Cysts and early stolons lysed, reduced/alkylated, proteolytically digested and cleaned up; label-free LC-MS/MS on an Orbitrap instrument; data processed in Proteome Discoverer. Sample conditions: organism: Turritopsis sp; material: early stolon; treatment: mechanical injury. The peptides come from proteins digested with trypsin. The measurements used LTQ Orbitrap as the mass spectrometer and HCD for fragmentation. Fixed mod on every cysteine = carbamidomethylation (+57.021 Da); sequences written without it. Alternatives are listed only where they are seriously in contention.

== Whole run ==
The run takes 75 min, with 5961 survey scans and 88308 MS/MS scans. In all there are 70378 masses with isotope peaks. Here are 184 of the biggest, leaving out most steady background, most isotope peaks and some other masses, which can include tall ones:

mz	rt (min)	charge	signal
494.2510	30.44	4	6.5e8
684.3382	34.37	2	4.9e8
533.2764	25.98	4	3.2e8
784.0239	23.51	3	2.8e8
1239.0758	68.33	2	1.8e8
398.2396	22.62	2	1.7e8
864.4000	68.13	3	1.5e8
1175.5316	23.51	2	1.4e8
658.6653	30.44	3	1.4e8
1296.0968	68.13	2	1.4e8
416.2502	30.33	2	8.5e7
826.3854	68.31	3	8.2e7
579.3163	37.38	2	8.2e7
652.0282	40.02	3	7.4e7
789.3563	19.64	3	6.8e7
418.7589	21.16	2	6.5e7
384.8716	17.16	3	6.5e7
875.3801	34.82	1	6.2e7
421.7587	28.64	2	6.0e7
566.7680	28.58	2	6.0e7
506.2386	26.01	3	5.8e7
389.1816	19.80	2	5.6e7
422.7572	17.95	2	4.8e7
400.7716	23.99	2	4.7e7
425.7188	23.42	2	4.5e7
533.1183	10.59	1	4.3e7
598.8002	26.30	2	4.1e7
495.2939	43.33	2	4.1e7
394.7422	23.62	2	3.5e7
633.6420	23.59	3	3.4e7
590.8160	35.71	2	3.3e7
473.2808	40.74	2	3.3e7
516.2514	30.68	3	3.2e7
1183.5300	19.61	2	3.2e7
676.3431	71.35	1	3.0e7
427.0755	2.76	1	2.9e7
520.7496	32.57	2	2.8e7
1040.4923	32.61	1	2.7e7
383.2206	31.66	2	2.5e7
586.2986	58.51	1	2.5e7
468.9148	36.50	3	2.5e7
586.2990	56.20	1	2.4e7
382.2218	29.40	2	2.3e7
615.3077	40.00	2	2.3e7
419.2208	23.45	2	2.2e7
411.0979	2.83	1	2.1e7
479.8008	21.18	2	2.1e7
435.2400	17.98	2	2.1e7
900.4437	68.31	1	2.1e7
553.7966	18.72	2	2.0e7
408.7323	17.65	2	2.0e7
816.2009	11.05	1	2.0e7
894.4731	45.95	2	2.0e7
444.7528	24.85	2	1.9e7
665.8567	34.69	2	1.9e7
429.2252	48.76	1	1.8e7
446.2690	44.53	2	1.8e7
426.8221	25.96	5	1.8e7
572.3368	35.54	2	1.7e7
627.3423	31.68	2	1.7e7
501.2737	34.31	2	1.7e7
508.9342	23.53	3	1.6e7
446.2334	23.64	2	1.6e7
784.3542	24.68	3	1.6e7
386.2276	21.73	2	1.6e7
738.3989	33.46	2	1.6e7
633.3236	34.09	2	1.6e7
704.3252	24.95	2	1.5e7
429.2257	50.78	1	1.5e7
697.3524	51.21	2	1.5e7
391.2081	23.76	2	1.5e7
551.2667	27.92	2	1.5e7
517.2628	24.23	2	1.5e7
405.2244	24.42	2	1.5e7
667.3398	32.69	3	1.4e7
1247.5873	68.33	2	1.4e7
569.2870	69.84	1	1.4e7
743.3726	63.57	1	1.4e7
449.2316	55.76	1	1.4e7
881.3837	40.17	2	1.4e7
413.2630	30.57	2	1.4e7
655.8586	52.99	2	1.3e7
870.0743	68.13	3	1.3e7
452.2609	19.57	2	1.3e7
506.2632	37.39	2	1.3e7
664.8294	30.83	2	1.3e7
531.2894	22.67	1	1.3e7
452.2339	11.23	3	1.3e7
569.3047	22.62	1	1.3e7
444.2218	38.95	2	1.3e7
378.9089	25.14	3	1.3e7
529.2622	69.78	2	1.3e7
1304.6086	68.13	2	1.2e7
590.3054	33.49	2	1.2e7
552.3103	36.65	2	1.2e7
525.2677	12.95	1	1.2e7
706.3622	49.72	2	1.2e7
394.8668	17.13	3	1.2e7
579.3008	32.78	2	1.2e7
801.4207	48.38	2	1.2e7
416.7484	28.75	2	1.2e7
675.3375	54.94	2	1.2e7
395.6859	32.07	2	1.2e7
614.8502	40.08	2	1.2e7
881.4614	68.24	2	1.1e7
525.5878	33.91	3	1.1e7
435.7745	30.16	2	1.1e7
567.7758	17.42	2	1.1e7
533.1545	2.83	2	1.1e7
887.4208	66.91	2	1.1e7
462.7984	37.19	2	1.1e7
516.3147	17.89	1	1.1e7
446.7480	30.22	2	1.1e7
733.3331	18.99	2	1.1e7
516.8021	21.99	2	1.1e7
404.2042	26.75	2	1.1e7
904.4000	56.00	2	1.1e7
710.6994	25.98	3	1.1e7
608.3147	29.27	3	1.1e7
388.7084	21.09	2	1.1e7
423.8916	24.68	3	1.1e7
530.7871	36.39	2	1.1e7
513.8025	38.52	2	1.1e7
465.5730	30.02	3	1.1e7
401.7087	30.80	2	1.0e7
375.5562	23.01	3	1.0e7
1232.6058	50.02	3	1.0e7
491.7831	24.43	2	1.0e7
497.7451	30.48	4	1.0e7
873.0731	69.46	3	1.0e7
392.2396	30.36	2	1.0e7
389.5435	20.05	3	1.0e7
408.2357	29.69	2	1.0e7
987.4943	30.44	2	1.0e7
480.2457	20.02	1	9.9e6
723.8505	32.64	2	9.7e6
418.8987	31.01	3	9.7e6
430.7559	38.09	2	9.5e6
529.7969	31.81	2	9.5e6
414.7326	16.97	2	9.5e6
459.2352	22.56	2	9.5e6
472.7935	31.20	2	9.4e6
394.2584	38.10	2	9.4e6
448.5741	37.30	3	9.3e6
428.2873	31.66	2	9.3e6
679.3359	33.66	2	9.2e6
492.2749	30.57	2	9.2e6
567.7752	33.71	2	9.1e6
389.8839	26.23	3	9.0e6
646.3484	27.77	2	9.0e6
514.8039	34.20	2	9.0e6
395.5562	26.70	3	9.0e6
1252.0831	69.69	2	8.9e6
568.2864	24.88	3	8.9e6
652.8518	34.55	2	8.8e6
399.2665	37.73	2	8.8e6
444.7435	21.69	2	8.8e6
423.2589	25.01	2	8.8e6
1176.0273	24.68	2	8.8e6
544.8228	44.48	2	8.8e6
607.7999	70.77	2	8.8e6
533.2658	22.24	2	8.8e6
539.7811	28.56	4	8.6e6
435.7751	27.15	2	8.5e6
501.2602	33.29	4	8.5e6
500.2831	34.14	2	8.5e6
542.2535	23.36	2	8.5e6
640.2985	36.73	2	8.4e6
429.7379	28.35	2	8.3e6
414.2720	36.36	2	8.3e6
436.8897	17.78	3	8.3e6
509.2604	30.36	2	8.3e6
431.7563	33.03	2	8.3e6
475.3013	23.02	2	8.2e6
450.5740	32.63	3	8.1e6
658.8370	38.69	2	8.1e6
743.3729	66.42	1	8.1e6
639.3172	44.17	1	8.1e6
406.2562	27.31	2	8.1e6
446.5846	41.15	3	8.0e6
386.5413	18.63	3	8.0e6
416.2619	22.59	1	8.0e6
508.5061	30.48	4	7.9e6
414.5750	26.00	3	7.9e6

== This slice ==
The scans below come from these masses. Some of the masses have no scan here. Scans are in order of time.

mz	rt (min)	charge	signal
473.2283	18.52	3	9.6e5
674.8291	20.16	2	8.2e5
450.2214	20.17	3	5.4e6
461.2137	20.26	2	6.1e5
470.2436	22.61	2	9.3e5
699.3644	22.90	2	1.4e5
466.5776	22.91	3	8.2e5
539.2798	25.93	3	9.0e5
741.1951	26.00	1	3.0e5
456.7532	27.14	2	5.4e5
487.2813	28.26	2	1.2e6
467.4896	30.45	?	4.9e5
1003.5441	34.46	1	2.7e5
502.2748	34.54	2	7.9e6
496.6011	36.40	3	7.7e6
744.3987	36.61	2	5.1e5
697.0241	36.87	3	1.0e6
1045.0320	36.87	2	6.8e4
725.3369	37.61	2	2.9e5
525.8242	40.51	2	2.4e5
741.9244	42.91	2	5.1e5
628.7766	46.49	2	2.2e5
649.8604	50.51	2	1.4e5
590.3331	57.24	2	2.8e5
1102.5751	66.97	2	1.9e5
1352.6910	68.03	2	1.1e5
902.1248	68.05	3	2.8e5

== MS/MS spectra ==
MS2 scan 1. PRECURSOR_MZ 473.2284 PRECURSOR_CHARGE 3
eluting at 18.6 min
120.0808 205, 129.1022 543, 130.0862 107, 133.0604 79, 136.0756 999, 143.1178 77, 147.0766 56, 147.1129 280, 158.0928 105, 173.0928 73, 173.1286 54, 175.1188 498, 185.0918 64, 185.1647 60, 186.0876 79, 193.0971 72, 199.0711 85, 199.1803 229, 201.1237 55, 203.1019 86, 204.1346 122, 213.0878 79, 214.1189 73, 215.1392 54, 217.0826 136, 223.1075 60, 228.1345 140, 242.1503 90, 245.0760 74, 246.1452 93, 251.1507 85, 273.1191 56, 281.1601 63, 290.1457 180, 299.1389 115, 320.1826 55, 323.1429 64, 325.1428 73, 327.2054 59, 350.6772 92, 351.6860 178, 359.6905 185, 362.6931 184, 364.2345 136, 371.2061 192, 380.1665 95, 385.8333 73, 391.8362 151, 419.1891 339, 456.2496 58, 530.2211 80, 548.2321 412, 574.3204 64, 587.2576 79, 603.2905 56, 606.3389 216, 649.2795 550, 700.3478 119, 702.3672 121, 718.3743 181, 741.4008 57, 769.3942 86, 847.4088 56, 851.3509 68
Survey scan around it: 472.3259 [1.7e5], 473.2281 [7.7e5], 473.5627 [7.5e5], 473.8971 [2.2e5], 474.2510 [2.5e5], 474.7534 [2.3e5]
First choice: unidentified

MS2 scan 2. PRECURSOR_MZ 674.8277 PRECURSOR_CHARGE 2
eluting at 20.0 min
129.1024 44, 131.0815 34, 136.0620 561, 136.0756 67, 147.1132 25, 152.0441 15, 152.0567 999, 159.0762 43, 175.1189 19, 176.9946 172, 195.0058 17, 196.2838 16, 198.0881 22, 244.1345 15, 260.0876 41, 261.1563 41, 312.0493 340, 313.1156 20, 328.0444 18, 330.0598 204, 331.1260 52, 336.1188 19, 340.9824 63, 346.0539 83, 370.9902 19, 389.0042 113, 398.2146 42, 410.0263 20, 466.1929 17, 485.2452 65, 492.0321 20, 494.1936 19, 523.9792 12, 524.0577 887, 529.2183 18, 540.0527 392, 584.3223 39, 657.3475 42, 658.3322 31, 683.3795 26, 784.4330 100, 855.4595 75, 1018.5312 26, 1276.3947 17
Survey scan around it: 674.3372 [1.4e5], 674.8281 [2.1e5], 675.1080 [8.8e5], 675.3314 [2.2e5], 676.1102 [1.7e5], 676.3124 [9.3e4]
First choice: ASGDYATVVSHNK, highly likely
Peaks accounted for:
- y(1)-H2O, 129.1024
- a(2), 131.0815
- imm. Y, 136.0756
- y(1), 147.1132
- b(2), 159.0762
- b(3)-H2O, 198.0881
- y(2), 261.1563
- b(4)-H2O, 313.1156
- b(4), 331.1260
- y(3), 398.2146
- a(5), 466.1929
- y(4), 485.2452
- b(5), 494.1936
- y(5), 584.3223
- y(6), 683.3795
- y(7), 784.4330
- y(8), 855.4595
- y(9), 1018.5312

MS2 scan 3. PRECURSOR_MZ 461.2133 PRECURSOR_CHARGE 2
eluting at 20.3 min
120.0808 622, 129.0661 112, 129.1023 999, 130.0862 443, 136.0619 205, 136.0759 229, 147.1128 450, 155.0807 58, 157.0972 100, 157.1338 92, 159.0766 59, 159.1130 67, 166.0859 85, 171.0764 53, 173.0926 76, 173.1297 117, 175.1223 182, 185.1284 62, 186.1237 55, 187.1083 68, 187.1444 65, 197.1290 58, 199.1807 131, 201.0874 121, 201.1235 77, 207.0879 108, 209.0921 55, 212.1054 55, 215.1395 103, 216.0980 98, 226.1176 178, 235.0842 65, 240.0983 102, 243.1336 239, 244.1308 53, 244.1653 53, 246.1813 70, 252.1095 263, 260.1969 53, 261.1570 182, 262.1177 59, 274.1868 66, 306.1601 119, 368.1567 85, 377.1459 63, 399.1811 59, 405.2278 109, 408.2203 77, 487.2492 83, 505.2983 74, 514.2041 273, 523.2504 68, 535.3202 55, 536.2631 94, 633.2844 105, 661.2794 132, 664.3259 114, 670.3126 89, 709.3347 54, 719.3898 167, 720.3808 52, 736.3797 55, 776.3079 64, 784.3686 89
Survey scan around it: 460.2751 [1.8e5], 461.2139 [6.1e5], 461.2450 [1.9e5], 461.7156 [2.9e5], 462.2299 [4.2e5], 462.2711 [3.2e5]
First choice: HNFDFNK, almost certain
Peaks accounted for:
- imm. F, 120.0808
- y(1)-H2O, 129.1023
- y(1)-NH3, 130.0862
- y(1), 147.1128
- b(2)-NH3, 235.0842
- y(2)-NH3, 244.1308
- b(2), 252.1095
- y(2), 261.1570
- int. NFD, 377.1459
- b(3), 399.1811
- y(3), 408.2203
- b(4), 514.2041
- y(4), 523.2504
- b(5), 661.2794
- y(5), 670.3126
- y(6), 784.3686

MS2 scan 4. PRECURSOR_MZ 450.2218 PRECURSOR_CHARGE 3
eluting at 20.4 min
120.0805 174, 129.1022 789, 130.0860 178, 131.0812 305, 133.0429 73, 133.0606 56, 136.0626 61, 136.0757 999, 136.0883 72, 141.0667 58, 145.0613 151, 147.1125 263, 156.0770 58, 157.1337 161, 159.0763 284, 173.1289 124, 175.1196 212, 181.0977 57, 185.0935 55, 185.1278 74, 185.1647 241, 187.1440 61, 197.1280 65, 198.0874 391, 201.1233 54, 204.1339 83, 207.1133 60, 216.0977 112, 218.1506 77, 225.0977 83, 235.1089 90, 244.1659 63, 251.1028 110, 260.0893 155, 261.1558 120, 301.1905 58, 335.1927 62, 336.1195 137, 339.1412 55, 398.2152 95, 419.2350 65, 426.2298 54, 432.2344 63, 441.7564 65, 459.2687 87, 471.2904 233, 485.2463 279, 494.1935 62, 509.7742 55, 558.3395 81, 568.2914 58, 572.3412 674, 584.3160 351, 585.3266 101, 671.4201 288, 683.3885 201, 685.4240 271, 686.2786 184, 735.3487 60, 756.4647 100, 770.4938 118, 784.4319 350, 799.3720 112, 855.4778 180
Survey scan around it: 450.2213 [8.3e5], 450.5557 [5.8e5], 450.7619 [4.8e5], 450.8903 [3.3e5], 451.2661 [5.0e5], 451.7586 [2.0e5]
The same neutral mass as scan 2, at another charge and at about the same time. Shared peaks include that scan's y(1), y(2), y(3), y(4), y(5), y(6), y(7) and y(8).
First choice: ASGDYATVVSHNK, almost certain
Peaks accounted for:
- y(1)-H2O, 129.1022
- y(1)-NH3, 130.0860
- y(2) 2+, 131.0812
- imm. Y, 136.0757
- b(2)-H2O, 141.0667
- int. SG, 145.0613
- y(1), 147.1125
- b(2), 159.0763
- int. TV-CO, 173.1289
- b(3)-H2O, 198.0874
- int. TV, 201.1233
- int. YA-CO, 207.1133
- b(3), 216.0977
- int. SH, 225.0977
- int. YA, 235.1089
- int. SGD, 260.0893
- y(2), 261.1558
- int. GDY, 336.1195
- int. SHN, 339.1412
- y(3), 398.2152
- y(8)-H2O 2+, 419.2350
- y(4), 485.2463
- b(5), 494.1935
- y(9) 2+, 509.7742
- y(5), 584.3160
- y(6), 683.3885
- y(7), 784.4319
- y(8), 855.4778

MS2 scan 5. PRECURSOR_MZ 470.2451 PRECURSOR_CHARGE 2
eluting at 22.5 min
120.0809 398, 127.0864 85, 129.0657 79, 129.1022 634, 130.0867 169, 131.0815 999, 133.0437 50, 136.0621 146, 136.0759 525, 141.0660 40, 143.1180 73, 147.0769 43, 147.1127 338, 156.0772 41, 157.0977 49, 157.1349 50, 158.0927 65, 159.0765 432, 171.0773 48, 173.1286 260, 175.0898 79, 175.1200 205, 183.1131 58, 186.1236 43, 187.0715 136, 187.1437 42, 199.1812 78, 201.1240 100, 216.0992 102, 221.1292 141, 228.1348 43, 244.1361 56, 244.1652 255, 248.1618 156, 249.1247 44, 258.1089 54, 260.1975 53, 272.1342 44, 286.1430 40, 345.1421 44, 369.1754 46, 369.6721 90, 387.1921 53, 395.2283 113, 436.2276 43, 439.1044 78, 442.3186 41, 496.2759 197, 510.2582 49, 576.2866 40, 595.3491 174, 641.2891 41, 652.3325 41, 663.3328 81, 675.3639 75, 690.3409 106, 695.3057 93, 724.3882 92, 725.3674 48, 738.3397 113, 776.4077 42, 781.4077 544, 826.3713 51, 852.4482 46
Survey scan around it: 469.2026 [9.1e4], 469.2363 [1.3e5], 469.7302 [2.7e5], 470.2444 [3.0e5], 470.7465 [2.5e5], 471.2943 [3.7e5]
First choice: SAGEVTFTK, almost certain
Peaks accounted for:
- imm. F, 120.0809
- int. AG, 129.0657
- y(1)-H2O, 129.1022
- y(1)-NH3, 130.0867
- a(2), 131.0815
- b(2)-H2O, 141.0660
- y(1), 147.1127
- b(2), 159.0765
- int. VT-CO, 173.1286
- int. VT-H2O, 183.1131
- int. GE, 187.0715
- int. VT, 201.1240
- b(3), 216.0992
- int. TF-CO, 221.1292
- y(2), 248.1618
- int. TF, 249.1247
- int. AGE, 258.1089
- b(4), 345.1421
- y(3), 395.2283
- y(4), 496.2759
- y(5), 595.3491
- y(6), 724.3882
- y(7), 781.4077
- y(8), 852.4482

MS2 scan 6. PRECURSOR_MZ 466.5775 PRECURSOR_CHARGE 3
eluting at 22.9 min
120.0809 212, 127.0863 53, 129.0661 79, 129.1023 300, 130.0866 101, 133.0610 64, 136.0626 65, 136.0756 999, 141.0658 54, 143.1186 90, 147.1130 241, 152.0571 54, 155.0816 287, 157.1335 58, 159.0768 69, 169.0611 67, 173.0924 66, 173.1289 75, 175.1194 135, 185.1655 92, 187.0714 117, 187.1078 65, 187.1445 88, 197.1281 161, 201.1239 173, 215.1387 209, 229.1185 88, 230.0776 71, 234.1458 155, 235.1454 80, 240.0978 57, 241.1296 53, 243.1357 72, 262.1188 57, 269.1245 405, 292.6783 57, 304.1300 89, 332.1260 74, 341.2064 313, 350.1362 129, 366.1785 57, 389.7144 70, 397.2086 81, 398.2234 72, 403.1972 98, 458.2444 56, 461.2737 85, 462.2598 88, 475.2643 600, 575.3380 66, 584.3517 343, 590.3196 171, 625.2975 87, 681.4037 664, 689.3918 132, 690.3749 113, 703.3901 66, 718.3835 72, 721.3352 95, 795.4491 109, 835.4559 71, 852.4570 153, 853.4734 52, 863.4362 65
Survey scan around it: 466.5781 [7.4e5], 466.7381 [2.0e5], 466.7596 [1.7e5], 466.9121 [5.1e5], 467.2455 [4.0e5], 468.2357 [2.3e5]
First choice: EGYVPGNPPSRPK, almost certain
Peaks accounted for:
- int. PG-CO, 127.0863
- y(1)-H2O, 129.1023
- y(1)-NH3, 130.0866
- imm. Y, 136.0756
- y(1), 147.1130
- int. PG, 155.0816
- a(2), 159.0768
- b(2)-H2O, 169.0611
- b(2), 187.0714
- int. VP, 197.1281
- y(4)-H2O 2+, 235.1454
- int. PGN, 269.1245
- y(5) 2+, 292.6783
- b(3)-H2O, 332.1260
- y(6) 2+, 341.2064
- b(3), 350.1362
- int. PGNP, 366.1785
- y(7)-NH3 2+, 389.7144
- y(7) 2+, 398.2234
- y(9) 2+, 475.2643
- y(5), 584.3517
- y(6), 681.4037
- y(7), 795.4491

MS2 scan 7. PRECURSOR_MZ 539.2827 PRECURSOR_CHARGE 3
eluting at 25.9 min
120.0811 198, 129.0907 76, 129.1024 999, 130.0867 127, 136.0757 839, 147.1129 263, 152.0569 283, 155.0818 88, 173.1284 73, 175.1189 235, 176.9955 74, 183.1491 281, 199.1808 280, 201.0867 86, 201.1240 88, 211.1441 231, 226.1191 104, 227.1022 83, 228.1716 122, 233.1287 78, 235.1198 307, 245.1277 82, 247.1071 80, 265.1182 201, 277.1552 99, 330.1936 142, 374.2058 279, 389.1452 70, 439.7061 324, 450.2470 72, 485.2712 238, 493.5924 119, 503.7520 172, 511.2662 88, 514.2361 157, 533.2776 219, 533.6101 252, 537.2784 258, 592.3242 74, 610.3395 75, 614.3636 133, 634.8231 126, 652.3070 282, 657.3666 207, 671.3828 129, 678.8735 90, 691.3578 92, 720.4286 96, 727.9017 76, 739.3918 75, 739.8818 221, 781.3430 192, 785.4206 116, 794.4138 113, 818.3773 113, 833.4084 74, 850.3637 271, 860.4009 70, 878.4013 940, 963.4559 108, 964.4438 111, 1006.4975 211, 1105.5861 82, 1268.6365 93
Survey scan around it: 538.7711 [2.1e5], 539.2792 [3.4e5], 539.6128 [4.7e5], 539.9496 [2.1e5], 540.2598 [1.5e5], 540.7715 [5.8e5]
First choice: HPIYVKPEDSGFAR, almost certain
Peaks accounted for:
- imm. F, 120.0811
- imm. Y, 136.0757
- y(1), 175.1189
- int. PI-CO, 183.1491
- int. PI, 211.1441
- int. PE, 227.1022
- int. VK, 228.1716
- b(2), 235.1198
- int. IY, 277.1552
- b(3)-H2O, 330.1936
- int. PIY, 374.2058
- y(8) 2+, 439.7061
- y(4), 450.2470
- y(13) 3+, 493.5924
- y(9) 2+, 503.7520
- b(4), 511.2662
- p-H2O 3+, 533.2776
- p-NH3 3+, 533.6101
- y(5), 537.2784
- b(5)-H2O, 592.3242
- b(5), 610.3395
- y(11) 2+, 634.8231
- y(6), 652.3070
- y(12) 2+, 691.3578
- b(6)-H2O, 720.4286
- y(13) 2+, 739.8818
- y(7), 781.3430
- y(8)-H2O, 860.4009
- y(8), 878.4013
- y(9), 1006.4975
- y(11), 1268.6365

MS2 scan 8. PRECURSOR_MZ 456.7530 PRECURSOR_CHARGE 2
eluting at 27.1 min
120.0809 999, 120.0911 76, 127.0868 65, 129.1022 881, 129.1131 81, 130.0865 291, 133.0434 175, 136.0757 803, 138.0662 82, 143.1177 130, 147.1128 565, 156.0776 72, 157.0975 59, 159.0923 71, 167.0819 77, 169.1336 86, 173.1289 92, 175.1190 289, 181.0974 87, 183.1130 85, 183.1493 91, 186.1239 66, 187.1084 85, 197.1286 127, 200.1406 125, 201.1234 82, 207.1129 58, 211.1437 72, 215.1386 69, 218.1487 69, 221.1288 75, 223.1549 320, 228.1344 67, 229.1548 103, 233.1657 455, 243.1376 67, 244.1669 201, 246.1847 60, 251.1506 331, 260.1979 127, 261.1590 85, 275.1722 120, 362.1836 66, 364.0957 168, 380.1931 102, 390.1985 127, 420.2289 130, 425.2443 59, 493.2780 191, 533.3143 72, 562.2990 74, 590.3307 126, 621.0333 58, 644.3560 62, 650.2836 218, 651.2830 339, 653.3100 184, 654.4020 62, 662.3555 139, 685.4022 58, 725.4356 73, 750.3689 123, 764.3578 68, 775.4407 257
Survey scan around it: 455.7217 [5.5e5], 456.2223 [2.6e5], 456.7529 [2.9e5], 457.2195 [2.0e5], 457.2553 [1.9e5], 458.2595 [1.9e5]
First choice: HLEICLK, almost certain
Peaks accounted for:
- y(1)-H2O, 129.1022
- y(1)-NH3, 130.0865
- imm. C(cam), 133.0434
- y(1), 147.1128
- a(2), 223.1549
- b(2), 251.1506
- y(2), 260.1979
- b(3)-H2O, 362.1836
- b(3), 380.1931
- y(3), 420.2289
- b(4), 493.2780
- y(4), 533.3143
- b(5), 653.3100
- y(5), 662.3555
- y(6), 775.4407

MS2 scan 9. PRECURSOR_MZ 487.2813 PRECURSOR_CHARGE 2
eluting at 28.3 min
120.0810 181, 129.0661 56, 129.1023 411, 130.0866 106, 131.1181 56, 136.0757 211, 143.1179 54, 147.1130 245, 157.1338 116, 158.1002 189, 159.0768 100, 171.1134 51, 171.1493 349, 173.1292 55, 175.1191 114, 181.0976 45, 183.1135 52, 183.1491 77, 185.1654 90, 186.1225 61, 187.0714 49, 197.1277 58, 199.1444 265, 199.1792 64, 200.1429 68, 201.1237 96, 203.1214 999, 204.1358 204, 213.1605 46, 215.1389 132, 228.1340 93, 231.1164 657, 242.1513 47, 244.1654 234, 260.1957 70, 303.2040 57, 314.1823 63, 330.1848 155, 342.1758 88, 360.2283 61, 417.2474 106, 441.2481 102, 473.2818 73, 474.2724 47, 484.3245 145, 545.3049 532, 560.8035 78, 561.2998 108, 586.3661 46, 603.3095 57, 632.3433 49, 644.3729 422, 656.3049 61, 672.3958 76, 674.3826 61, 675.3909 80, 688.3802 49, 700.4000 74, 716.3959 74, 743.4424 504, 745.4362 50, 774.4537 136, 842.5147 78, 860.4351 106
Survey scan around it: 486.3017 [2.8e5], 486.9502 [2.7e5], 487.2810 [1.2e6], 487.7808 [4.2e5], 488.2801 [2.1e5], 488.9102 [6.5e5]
First choice: MVVVGAGGVGK, almost certain
Peaks accounted for:
- int. GA, 129.0661
- y(1)-H2O, 129.1023
- y(1)-NH3, 130.0866
- y(1), 147.1130
- int. VV-CO, 171.1493
- y(2)-H2O, 186.1225
- int. VV, 199.1444
- a(2), 203.1214
- y(2), 204.1358
- int. VGA, 228.1340
- b(2), 231.1164
- y(3), 303.2040
- b(3), 330.1848
- y(4), 360.2283
- y(5), 417.2474
- y(7), 545.3049
- y(8), 644.3729
- y(9), 743.4424
- y(10), 842.5147

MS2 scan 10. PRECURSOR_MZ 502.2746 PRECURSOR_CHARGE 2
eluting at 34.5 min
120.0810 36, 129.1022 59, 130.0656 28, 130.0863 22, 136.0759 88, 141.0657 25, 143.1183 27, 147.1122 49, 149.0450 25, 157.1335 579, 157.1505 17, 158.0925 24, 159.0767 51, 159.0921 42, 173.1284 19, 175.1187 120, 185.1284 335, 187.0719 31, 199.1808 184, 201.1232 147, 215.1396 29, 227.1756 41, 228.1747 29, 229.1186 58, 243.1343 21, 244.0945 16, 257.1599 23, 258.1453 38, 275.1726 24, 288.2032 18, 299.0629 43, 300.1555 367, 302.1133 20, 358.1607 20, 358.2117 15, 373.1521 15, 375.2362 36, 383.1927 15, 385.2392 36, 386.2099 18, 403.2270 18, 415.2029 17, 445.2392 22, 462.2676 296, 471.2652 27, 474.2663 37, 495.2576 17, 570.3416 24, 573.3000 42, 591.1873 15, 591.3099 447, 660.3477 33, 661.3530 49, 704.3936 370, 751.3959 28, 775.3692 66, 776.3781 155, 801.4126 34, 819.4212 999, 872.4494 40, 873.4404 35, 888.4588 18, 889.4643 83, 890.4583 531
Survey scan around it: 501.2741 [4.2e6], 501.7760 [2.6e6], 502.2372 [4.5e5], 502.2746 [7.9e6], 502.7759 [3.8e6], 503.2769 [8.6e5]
First choice: LADLESSLR, almost certain
Peaks accounted for:
- a(2), 157.1335
- y(1)-NH3, 158.0925
- int. AD-CO, 159.0767
- int. SL-CO, 173.1284
- y(1), 175.1187
- b(2), 185.1284
- int. AD, 187.0719
- int. SL, 201.1232
- int. LE-CO, 215.1396
- int. DL, 229.1186
- int. LE, 243.1343
- y(2), 288.2032
- b(3), 300.1555
- int. DLE, 358.1607
- y(3)-NH3, 358.2117
- y(3), 375.2362
- y(4)-NH3, 445.2392
- y(4), 462.2676
- y(5)-H2O, 573.3000
- y(5), 591.3099
- y(6), 704.3936
- y(7)-H2O, 801.4126
- y(7), 819.4212
- y(8)-H2O, 872.4494
- y(8), 890.4583

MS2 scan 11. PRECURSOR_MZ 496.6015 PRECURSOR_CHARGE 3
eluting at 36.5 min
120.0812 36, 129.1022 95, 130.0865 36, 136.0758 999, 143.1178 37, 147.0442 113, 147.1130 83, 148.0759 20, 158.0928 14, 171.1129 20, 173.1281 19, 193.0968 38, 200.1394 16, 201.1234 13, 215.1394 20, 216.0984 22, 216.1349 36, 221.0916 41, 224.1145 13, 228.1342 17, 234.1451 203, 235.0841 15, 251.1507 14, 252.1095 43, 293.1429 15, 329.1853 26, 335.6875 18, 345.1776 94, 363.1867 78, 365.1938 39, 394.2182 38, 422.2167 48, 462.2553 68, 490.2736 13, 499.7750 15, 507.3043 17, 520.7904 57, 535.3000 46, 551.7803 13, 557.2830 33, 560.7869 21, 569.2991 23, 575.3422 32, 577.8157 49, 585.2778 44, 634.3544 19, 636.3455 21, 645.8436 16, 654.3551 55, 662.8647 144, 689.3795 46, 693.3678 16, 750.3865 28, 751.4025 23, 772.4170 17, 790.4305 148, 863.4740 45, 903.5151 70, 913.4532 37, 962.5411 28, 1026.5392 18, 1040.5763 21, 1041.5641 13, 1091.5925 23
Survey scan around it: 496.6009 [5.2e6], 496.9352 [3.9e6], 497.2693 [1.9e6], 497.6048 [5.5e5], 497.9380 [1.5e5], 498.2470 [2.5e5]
First choice: YGINHITNLVESK, almost certain
Peaks accounted for:
- y(1)-H2O, 129.1022
- y(1)-NH3, 130.0865
- imm. Y, 136.0758
- int. GI-CO, 143.1178
- y(1), 147.1130
- int. GI, 171.1129
- a(2), 193.0968
- int. IN-CO, 200.1394
- int. IT, 215.1394
- int. TN, 216.0984
- y(2)-H2O, 216.1349
- b(2), 221.0916
- int. NH-CO, 224.1145
- int. IN, 228.1342
- y(2), 234.1451
- int. HI, 251.1507
- int. NH, 252.1095
- b(5) 2+, 293.1429
- y(3)-H2O, 345.1776
- y(3), 363.1867
- int. INH, 365.1938
- int. GINH, 422.2167
- y(4), 462.2553
- y(9) 2+, 520.7904
- a(5), 557.2830
- y(10)-NH3 2+, 569.2991
- y(5), 575.3422
- y(10) 2+, 577.8157
- b(5), 585.2778
- y(11) 2+, 634.3544
- y(12)-NH3 2+, 654.3551
- y(12) 2+, 662.8647
- y(6), 689.3795
- y(7)-H2O, 772.4170
- y(7), 790.4305
- y(8), 903.5151
- b(8), 913.4532
- b(9), 1026.5392
- y(9), 1040.5763

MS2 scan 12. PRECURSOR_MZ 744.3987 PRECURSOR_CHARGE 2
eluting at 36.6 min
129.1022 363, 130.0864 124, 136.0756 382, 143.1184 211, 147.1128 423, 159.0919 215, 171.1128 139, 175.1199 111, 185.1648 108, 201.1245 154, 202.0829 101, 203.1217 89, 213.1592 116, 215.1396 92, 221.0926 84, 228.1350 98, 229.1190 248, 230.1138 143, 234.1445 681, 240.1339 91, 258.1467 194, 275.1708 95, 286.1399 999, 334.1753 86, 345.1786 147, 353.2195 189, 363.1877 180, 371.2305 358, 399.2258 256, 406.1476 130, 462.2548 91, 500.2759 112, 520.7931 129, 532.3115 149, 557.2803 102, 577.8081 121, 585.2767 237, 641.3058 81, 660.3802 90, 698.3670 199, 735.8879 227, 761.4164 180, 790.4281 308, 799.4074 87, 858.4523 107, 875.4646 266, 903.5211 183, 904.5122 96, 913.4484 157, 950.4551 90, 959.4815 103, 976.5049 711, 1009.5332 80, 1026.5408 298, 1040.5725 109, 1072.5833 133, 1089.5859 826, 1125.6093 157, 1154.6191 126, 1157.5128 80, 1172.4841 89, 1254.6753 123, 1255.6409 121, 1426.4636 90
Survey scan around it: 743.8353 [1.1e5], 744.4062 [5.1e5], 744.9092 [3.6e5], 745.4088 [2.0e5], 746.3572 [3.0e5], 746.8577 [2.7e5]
The same neutral mass as scan 11, in a different charge state and at about the same time. Shared peaks include scan 11's y(2), y(3), y(4), y(7), y(8), y(9), y(9) 2+ and y(10) 2+.
First choice: YGINHITNLVESK, almost certain
Peaks accounted for:
- y(1)-H2O, 129.1022
- y(1)-NH3, 130.0864
- imm. Y, 136.0756
- y(1), 147.1128
- b(2), 221.0926
- y(2), 234.1445
- b(3), 334.1753
- y(3)-H2O, 345.1786
- y(3), 363.1877
- y(4), 462.2548
- y(9) 2+, 520.7931
- a(5), 557.2803
- y(10) 2+, 577.8081
- b(5), 585.2767
- b(6), 698.3670
- p-NH3 2+, 735.8879
- y(7), 790.4281
- b(7), 799.4074
- y(8), 903.5211
- b(8), 913.4484
- b(9), 1026.5408
- y(9), 1040.5725
- b(10), 1125.6093
- y(10), 1154.6191

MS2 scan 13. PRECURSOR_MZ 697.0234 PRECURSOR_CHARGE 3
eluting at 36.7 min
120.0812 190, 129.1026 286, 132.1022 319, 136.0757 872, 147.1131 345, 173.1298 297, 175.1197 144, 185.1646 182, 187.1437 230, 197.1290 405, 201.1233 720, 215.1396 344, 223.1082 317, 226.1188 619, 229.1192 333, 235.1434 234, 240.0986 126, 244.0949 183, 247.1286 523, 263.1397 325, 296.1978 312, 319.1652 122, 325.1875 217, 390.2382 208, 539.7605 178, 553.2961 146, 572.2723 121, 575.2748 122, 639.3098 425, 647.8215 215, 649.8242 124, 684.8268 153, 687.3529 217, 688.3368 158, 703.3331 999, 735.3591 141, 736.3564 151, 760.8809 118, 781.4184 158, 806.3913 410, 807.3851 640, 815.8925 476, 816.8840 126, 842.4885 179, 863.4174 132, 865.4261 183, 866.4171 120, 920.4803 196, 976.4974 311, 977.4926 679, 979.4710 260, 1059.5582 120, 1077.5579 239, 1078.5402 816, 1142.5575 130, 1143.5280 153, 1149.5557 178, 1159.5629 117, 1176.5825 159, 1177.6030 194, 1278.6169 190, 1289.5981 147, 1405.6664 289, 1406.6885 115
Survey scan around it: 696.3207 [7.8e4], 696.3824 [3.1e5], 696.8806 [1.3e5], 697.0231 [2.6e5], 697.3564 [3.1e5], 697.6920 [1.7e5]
First choice: VYAGAEHNHVAQQPQVLDI, almost certain
Peaks accounted for:
- y(1), 132.1022
- imm. Y, 136.0757
- y(2)-H2O, 229.1192
- a(2), 235.1434
- y(2), 247.1286
- b(2), 263.1397
- int. PQV, 325.1875
- b(10) 2+, 539.7605
- int. PQVLD, 553.2961
- b(11) 2+, 575.2748
- b(12) 2+, 639.3098
- b(13) 2+, 703.3331
- b(15)-NH3 2+, 807.3851
- b(15) 2+, 815.8925
- b(16) 2+, 865.4261
- b(18) 2+, 979.4710
- b(11), 1149.5557
- b(13), 1405.6664

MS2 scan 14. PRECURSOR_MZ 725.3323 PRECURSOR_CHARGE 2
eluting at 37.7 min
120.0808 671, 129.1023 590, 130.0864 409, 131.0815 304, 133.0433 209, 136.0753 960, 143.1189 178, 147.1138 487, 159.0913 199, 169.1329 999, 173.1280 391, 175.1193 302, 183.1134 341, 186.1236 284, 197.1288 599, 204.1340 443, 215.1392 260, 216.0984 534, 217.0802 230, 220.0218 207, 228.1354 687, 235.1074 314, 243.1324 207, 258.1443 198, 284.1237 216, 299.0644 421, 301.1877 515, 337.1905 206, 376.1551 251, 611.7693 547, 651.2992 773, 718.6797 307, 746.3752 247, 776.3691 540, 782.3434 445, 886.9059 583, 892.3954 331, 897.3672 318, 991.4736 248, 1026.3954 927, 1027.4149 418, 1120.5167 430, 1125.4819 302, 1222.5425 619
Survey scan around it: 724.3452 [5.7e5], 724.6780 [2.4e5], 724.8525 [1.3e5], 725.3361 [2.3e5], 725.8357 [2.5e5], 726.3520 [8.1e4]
First choice: INPVEDMPYDEK, almost certain
Peaks accounted for:
- y(1)-H2O, 129.1023
- y(1)-NH3, 130.0864
- imm. Y, 136.0753
- y(1), 147.1138
- b(2), 228.1354
- y(2)-H2O, 258.1443
- int. PYD, 376.1551
- y(10) 2+, 611.7693
- y(5), 651.2992
- y(6), 782.3434
- y(7), 897.3672
- y(8), 1026.3954
- y(9), 1125.4819
- y(10), 1222.5425

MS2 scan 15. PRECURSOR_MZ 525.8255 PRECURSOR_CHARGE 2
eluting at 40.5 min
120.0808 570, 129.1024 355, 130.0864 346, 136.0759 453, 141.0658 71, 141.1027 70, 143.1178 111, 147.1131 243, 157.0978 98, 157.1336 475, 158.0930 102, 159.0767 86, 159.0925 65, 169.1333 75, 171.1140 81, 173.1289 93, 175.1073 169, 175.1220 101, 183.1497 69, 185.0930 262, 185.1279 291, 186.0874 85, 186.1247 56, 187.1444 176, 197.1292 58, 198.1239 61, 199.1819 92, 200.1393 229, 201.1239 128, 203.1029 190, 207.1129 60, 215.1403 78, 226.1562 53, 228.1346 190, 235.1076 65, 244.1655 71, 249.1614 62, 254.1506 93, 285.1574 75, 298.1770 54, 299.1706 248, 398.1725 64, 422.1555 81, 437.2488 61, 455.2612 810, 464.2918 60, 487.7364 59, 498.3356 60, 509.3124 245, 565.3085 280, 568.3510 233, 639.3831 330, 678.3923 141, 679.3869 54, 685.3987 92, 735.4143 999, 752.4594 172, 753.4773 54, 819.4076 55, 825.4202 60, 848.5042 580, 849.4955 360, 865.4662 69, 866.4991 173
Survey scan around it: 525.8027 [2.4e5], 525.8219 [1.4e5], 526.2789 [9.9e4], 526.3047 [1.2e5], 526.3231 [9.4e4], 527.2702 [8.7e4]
First choice: ALNLAIPGGPK, almost certain
Peaks accounted for:
- y(1)-H2O, 129.1024
- y(1)-NH3, 130.0864
- y(1), 147.1131
- a(2), 157.1336
- b(2), 185.1279
- y(2)-H2O, 226.1562
- y(5) 2+, 228.1346
- y(2), 244.1655
- b(3), 299.1706
- y(5), 455.2612
- y(6), 568.3510
- y(7), 639.3831
- y(8), 752.4594
- y(9), 866.4991

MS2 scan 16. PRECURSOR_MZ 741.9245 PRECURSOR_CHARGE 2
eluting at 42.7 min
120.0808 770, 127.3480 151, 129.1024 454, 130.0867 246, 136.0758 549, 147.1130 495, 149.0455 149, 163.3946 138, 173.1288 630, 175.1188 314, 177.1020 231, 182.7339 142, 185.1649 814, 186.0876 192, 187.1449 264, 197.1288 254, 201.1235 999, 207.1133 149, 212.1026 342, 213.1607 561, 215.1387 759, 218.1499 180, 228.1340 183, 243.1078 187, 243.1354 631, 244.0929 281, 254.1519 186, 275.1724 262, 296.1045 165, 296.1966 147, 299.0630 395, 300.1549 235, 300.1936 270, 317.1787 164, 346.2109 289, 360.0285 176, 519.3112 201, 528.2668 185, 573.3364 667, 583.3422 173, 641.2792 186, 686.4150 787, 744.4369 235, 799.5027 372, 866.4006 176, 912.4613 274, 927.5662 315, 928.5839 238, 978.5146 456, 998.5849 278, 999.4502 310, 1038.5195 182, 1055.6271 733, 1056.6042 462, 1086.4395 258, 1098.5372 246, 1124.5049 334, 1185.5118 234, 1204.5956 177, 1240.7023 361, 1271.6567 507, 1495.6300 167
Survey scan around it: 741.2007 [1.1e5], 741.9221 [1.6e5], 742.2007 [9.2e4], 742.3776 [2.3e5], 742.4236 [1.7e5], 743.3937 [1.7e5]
First choice: LEGQGAQILGAVAGAK, almost certain
Peaks accounted for:
- y(1)-H2O, 129.1024
- y(1)-NH3, 130.0867
- y(1), 147.1130
- y(2)-NH3, 201.1235
- a(2), 215.1387
- y(2), 218.1499
- int. GAV, 228.1340
- int. GQG, 243.1078
- b(2), 243.1354
- y(3), 275.1724
- b(3), 300.1549
- y(4), 346.2109
- y(7), 573.3364
- y(8), 686.4150
- y(9), 799.5027
- y(10), 927.5662
- y(11), 998.5849
- y(12), 1055.6271
- y(14), 1240.7023

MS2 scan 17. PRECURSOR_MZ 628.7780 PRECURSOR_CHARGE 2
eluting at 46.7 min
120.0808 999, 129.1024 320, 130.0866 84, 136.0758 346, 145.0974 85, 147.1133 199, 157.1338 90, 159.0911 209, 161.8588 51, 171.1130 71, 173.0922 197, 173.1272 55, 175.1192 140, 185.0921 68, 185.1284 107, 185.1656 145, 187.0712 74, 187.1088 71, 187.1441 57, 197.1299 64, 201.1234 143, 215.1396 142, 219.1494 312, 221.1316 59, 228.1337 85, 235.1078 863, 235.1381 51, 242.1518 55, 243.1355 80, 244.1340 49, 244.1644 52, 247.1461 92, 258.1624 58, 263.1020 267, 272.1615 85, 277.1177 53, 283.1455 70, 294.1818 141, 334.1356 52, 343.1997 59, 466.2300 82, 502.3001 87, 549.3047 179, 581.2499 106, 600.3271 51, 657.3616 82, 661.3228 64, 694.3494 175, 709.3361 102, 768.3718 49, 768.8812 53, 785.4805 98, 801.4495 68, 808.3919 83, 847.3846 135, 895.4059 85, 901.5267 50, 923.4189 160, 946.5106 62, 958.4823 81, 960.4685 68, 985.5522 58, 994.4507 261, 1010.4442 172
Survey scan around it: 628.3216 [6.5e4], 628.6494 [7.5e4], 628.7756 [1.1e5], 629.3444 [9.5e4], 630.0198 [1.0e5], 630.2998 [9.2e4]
First choice: DFADNLDGDFK, almost certain
Peaks accounted for:
- imm. F, 120.0808
- y(1)-H2O, 129.1024
- y(1)-NH3, 130.0866
- y(1), 147.1133
- int. AD, 187.0712
- int. NL, 228.1337
- a(2), 235.1078
- b(2), 263.1020
- y(2), 294.1818
- b(3), 334.1356
- y(4), 466.2300
- y(5), 581.2499
- y(6), 694.3494
- y(7), 808.3919
- y(8), 923.4189
- y(9), 994.4507

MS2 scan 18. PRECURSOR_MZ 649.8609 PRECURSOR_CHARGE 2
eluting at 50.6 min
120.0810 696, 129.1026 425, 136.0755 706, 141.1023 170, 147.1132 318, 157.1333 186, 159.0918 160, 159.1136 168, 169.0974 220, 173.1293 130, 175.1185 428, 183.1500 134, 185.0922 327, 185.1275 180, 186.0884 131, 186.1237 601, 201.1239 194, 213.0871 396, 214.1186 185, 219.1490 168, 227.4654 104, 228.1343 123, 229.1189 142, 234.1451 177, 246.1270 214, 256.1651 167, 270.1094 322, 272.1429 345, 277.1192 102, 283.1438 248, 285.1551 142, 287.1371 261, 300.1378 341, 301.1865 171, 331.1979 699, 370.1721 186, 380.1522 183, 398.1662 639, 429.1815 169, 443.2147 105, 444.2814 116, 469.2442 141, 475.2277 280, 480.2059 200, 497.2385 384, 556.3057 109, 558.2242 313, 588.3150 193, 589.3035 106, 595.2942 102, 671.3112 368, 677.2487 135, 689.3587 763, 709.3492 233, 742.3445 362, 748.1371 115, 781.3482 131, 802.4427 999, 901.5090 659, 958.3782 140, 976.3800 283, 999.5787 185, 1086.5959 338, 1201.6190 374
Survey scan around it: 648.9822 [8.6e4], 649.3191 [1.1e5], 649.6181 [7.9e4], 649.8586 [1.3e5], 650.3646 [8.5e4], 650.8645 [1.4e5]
First choice: [Delta:H(2)C(2)]-ICEEIAIIPSK, highly likely
Peaks accounted for:
- y(1)-H2O, 129.1026
- y(1), 147.1132
- y(2), 234.1451
- a(2), 272.1429
- b(2), 300.1378
- y(3), 331.1979
- b(3), 429.1815
- y(4), 444.2814
- b(4), 558.2242
- b(5), 671.3112
- b(6), 742.3445
- y(9), 999.5787

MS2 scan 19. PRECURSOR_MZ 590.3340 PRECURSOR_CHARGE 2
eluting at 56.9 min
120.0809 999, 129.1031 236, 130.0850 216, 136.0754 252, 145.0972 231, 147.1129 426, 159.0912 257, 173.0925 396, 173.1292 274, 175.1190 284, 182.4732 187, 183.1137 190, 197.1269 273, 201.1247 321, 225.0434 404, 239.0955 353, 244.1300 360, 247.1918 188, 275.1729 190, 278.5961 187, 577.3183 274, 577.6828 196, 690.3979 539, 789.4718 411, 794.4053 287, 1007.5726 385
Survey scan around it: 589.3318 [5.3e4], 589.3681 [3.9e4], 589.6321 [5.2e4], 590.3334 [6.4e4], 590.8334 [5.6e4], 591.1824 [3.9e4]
First choice: TAAFVLAMLSR, highly likely
Peaks accounted for:
- imm. F, 120.0809
- a(2), 145.0972
- b(2), 173.0925
- int. LS-CO, 173.1292
- y(1), 175.1190
- int. LS-H2O, 183.1137
- int. LS, 201.1247
- b(3), 244.1300
- y(5), 577.3183
- y(6), 690.3979
- y(7), 789.4718
- y(9), 1007.5726

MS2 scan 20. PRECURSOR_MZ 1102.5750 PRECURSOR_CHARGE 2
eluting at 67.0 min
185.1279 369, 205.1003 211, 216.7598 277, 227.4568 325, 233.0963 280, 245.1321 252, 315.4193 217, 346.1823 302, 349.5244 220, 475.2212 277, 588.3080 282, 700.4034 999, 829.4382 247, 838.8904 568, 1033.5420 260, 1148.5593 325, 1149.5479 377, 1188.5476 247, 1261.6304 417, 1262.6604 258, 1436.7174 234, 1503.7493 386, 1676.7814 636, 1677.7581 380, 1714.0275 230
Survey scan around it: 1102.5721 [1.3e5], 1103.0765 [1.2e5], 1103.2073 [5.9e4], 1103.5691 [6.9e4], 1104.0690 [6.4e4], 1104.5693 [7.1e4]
First choice: TMLELLNQLDGFEPTQNIK, almost certain
Peaks accounted for:
- a(2), 205.1003
- b(2), 233.0963
- int. ML, 245.1321
- b(3), 346.1823
- b(4), 475.2212
- b(5), 588.3080
- y(6), 700.4034
- y(7), 829.4382
- y(9), 1033.5420
- y(10), 1148.5593
- y(11), 1261.6304
- y(13), 1503.7493

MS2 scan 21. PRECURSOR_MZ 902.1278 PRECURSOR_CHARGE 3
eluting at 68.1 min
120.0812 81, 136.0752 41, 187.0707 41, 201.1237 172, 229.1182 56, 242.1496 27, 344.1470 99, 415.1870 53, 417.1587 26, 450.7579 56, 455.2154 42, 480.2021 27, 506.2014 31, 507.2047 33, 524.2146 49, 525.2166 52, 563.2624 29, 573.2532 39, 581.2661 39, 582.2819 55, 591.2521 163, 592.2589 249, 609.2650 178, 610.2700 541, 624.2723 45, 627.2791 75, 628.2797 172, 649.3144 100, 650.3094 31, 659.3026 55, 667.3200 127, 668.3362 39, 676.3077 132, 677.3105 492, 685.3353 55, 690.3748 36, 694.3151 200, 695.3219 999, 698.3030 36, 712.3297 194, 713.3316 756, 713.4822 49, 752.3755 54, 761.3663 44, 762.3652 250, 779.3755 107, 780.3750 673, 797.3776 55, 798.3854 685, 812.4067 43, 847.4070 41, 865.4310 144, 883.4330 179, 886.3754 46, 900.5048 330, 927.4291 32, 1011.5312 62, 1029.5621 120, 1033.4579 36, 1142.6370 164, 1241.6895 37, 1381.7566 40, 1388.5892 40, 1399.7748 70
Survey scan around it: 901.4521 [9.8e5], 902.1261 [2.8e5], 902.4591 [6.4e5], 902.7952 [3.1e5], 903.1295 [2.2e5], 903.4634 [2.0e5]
First choice: DLDAETAQSFNIGTVIEPLEDLSVK, highly likely
Peaks accounted for:
- imm. F, 120.0812
- a(2), 201.1237
- b(2), 229.1182
- b(3), 344.1470
- b(4), 415.1870
- y(8) 2+, 450.7579
- y(6), 690.3748
- b(7)-H2O, 698.3030
- y(8), 900.5048
- y(9)-H2O, 1011.5312
- y(9), 1029.5621
- y(10), 1142.6370
- y(11), 1241.6895
- y(13)-H2O, 1381.7566
- y(13), 1399.7748

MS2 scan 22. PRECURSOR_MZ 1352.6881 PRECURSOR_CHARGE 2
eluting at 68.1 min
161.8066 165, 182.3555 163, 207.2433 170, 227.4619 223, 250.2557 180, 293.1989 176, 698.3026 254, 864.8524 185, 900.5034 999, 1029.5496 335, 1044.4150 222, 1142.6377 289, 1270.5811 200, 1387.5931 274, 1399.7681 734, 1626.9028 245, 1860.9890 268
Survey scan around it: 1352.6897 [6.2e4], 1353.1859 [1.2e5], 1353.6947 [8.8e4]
Same neutral mass as scan 21, at another charge and at about the same time. Recurring here: scan 21's y(8), y(9), y(10) and y(13).
First choice: DLDAETAQSFNIGTVIEPLEDLSVK, highly likely
Peaks accounted for:
- b(7)-H2O, 698.3026
- y(8), 900.5034
- y(9), 1029.5496
- y(10), 1142.6377
- y(13), 1399.7681
- y(15), 1626.9028
- y(17), 1860.9890

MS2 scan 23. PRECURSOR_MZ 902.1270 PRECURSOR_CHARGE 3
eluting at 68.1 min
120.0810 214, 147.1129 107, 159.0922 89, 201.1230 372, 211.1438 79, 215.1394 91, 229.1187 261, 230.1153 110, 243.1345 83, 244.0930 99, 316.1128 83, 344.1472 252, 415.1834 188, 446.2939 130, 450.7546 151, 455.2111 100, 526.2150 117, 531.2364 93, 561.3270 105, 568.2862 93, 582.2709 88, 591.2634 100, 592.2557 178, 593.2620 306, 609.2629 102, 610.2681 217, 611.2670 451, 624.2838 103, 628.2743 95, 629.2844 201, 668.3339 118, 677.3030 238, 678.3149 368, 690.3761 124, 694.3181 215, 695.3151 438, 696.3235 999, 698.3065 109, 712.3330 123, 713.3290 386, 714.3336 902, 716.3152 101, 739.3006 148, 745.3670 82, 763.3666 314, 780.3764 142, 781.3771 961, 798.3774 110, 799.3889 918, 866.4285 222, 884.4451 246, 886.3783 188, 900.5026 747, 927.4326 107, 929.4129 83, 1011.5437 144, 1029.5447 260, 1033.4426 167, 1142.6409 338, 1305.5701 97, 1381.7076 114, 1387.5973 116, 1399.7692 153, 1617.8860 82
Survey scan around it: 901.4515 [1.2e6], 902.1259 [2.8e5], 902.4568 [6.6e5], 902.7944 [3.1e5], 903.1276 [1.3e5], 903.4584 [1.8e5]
Same precursor as scan 21 and at about the same time. The peaks in common include scan 21's b(3), b(4), y(6), y(8), y(8) 2+, y(9), y(10) and y(13).
First choice: DLDAETAQSFNIGTVIEPLEDLSVK, almost certain
Peaks accounted for:
- imm. F, 120.0810
- y(1), 147.1129
- a(2), 201.1230
- y(4)-NH3 2+, 215.1394
- b(2), 229.1187
- int. DAE, 316.1128
- b(3), 344.1472
- b(4), 415.1834
- y(4), 446.2939
- y(8) 2+, 450.7546
- int. PLED, 455.2111
- b(5)-H2O, 526.2150
- y(5), 561.3270
- y(6), 690.3761
- b(7)-H2O, 698.3065
- b(7), 716.3152
- y(8), 900.5026
- y(9)-H2O, 1011.5437
- y(9), 1029.5447
- y(10), 1142.6409
- b(12), 1305.5701
- y(13), 1399.7692

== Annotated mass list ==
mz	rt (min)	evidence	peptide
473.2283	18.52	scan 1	unknown
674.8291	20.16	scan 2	ASGDYATVVSHNK
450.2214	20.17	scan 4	ASGDYATVVSHNK
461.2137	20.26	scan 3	HNFDFNK
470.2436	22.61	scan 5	SAGEVTFTK
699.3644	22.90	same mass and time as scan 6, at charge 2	EGYVPGNPPSRPK
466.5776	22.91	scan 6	EGYVPGNPPSRPK
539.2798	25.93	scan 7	HPIYVKPEDSGFAR
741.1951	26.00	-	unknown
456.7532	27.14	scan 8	HLEICLK
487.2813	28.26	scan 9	MVVVGAGGVGK
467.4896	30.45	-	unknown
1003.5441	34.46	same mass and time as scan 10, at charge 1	LADLESSLR
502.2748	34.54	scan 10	LADLESSLR
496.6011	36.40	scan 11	YGINHITNLVESK
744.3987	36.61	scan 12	YGINHITNLVESK
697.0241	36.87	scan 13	VYAGAEHNHVAQQPQVLDI
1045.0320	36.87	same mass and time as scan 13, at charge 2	VYAGAEHNHVAQQPQVLDI
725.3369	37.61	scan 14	INPVEDMPYDEK
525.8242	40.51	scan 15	ALNLAIPGGPK
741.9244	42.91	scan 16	LEGQGAQILGAVAGAK
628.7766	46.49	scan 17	DFADNLDGDFK
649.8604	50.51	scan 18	[Delta:H(2)C(2)]-ICEEIAIIPSK
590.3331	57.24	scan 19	TAAFVLAMLSR
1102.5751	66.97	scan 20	TMLELLNQLDGFEPTQNIK
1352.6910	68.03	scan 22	DLDAETAQSFNIGTVIEPLEDLSVK
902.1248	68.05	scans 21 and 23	DLDAETAQSFNIGTVIEPLEDLSVK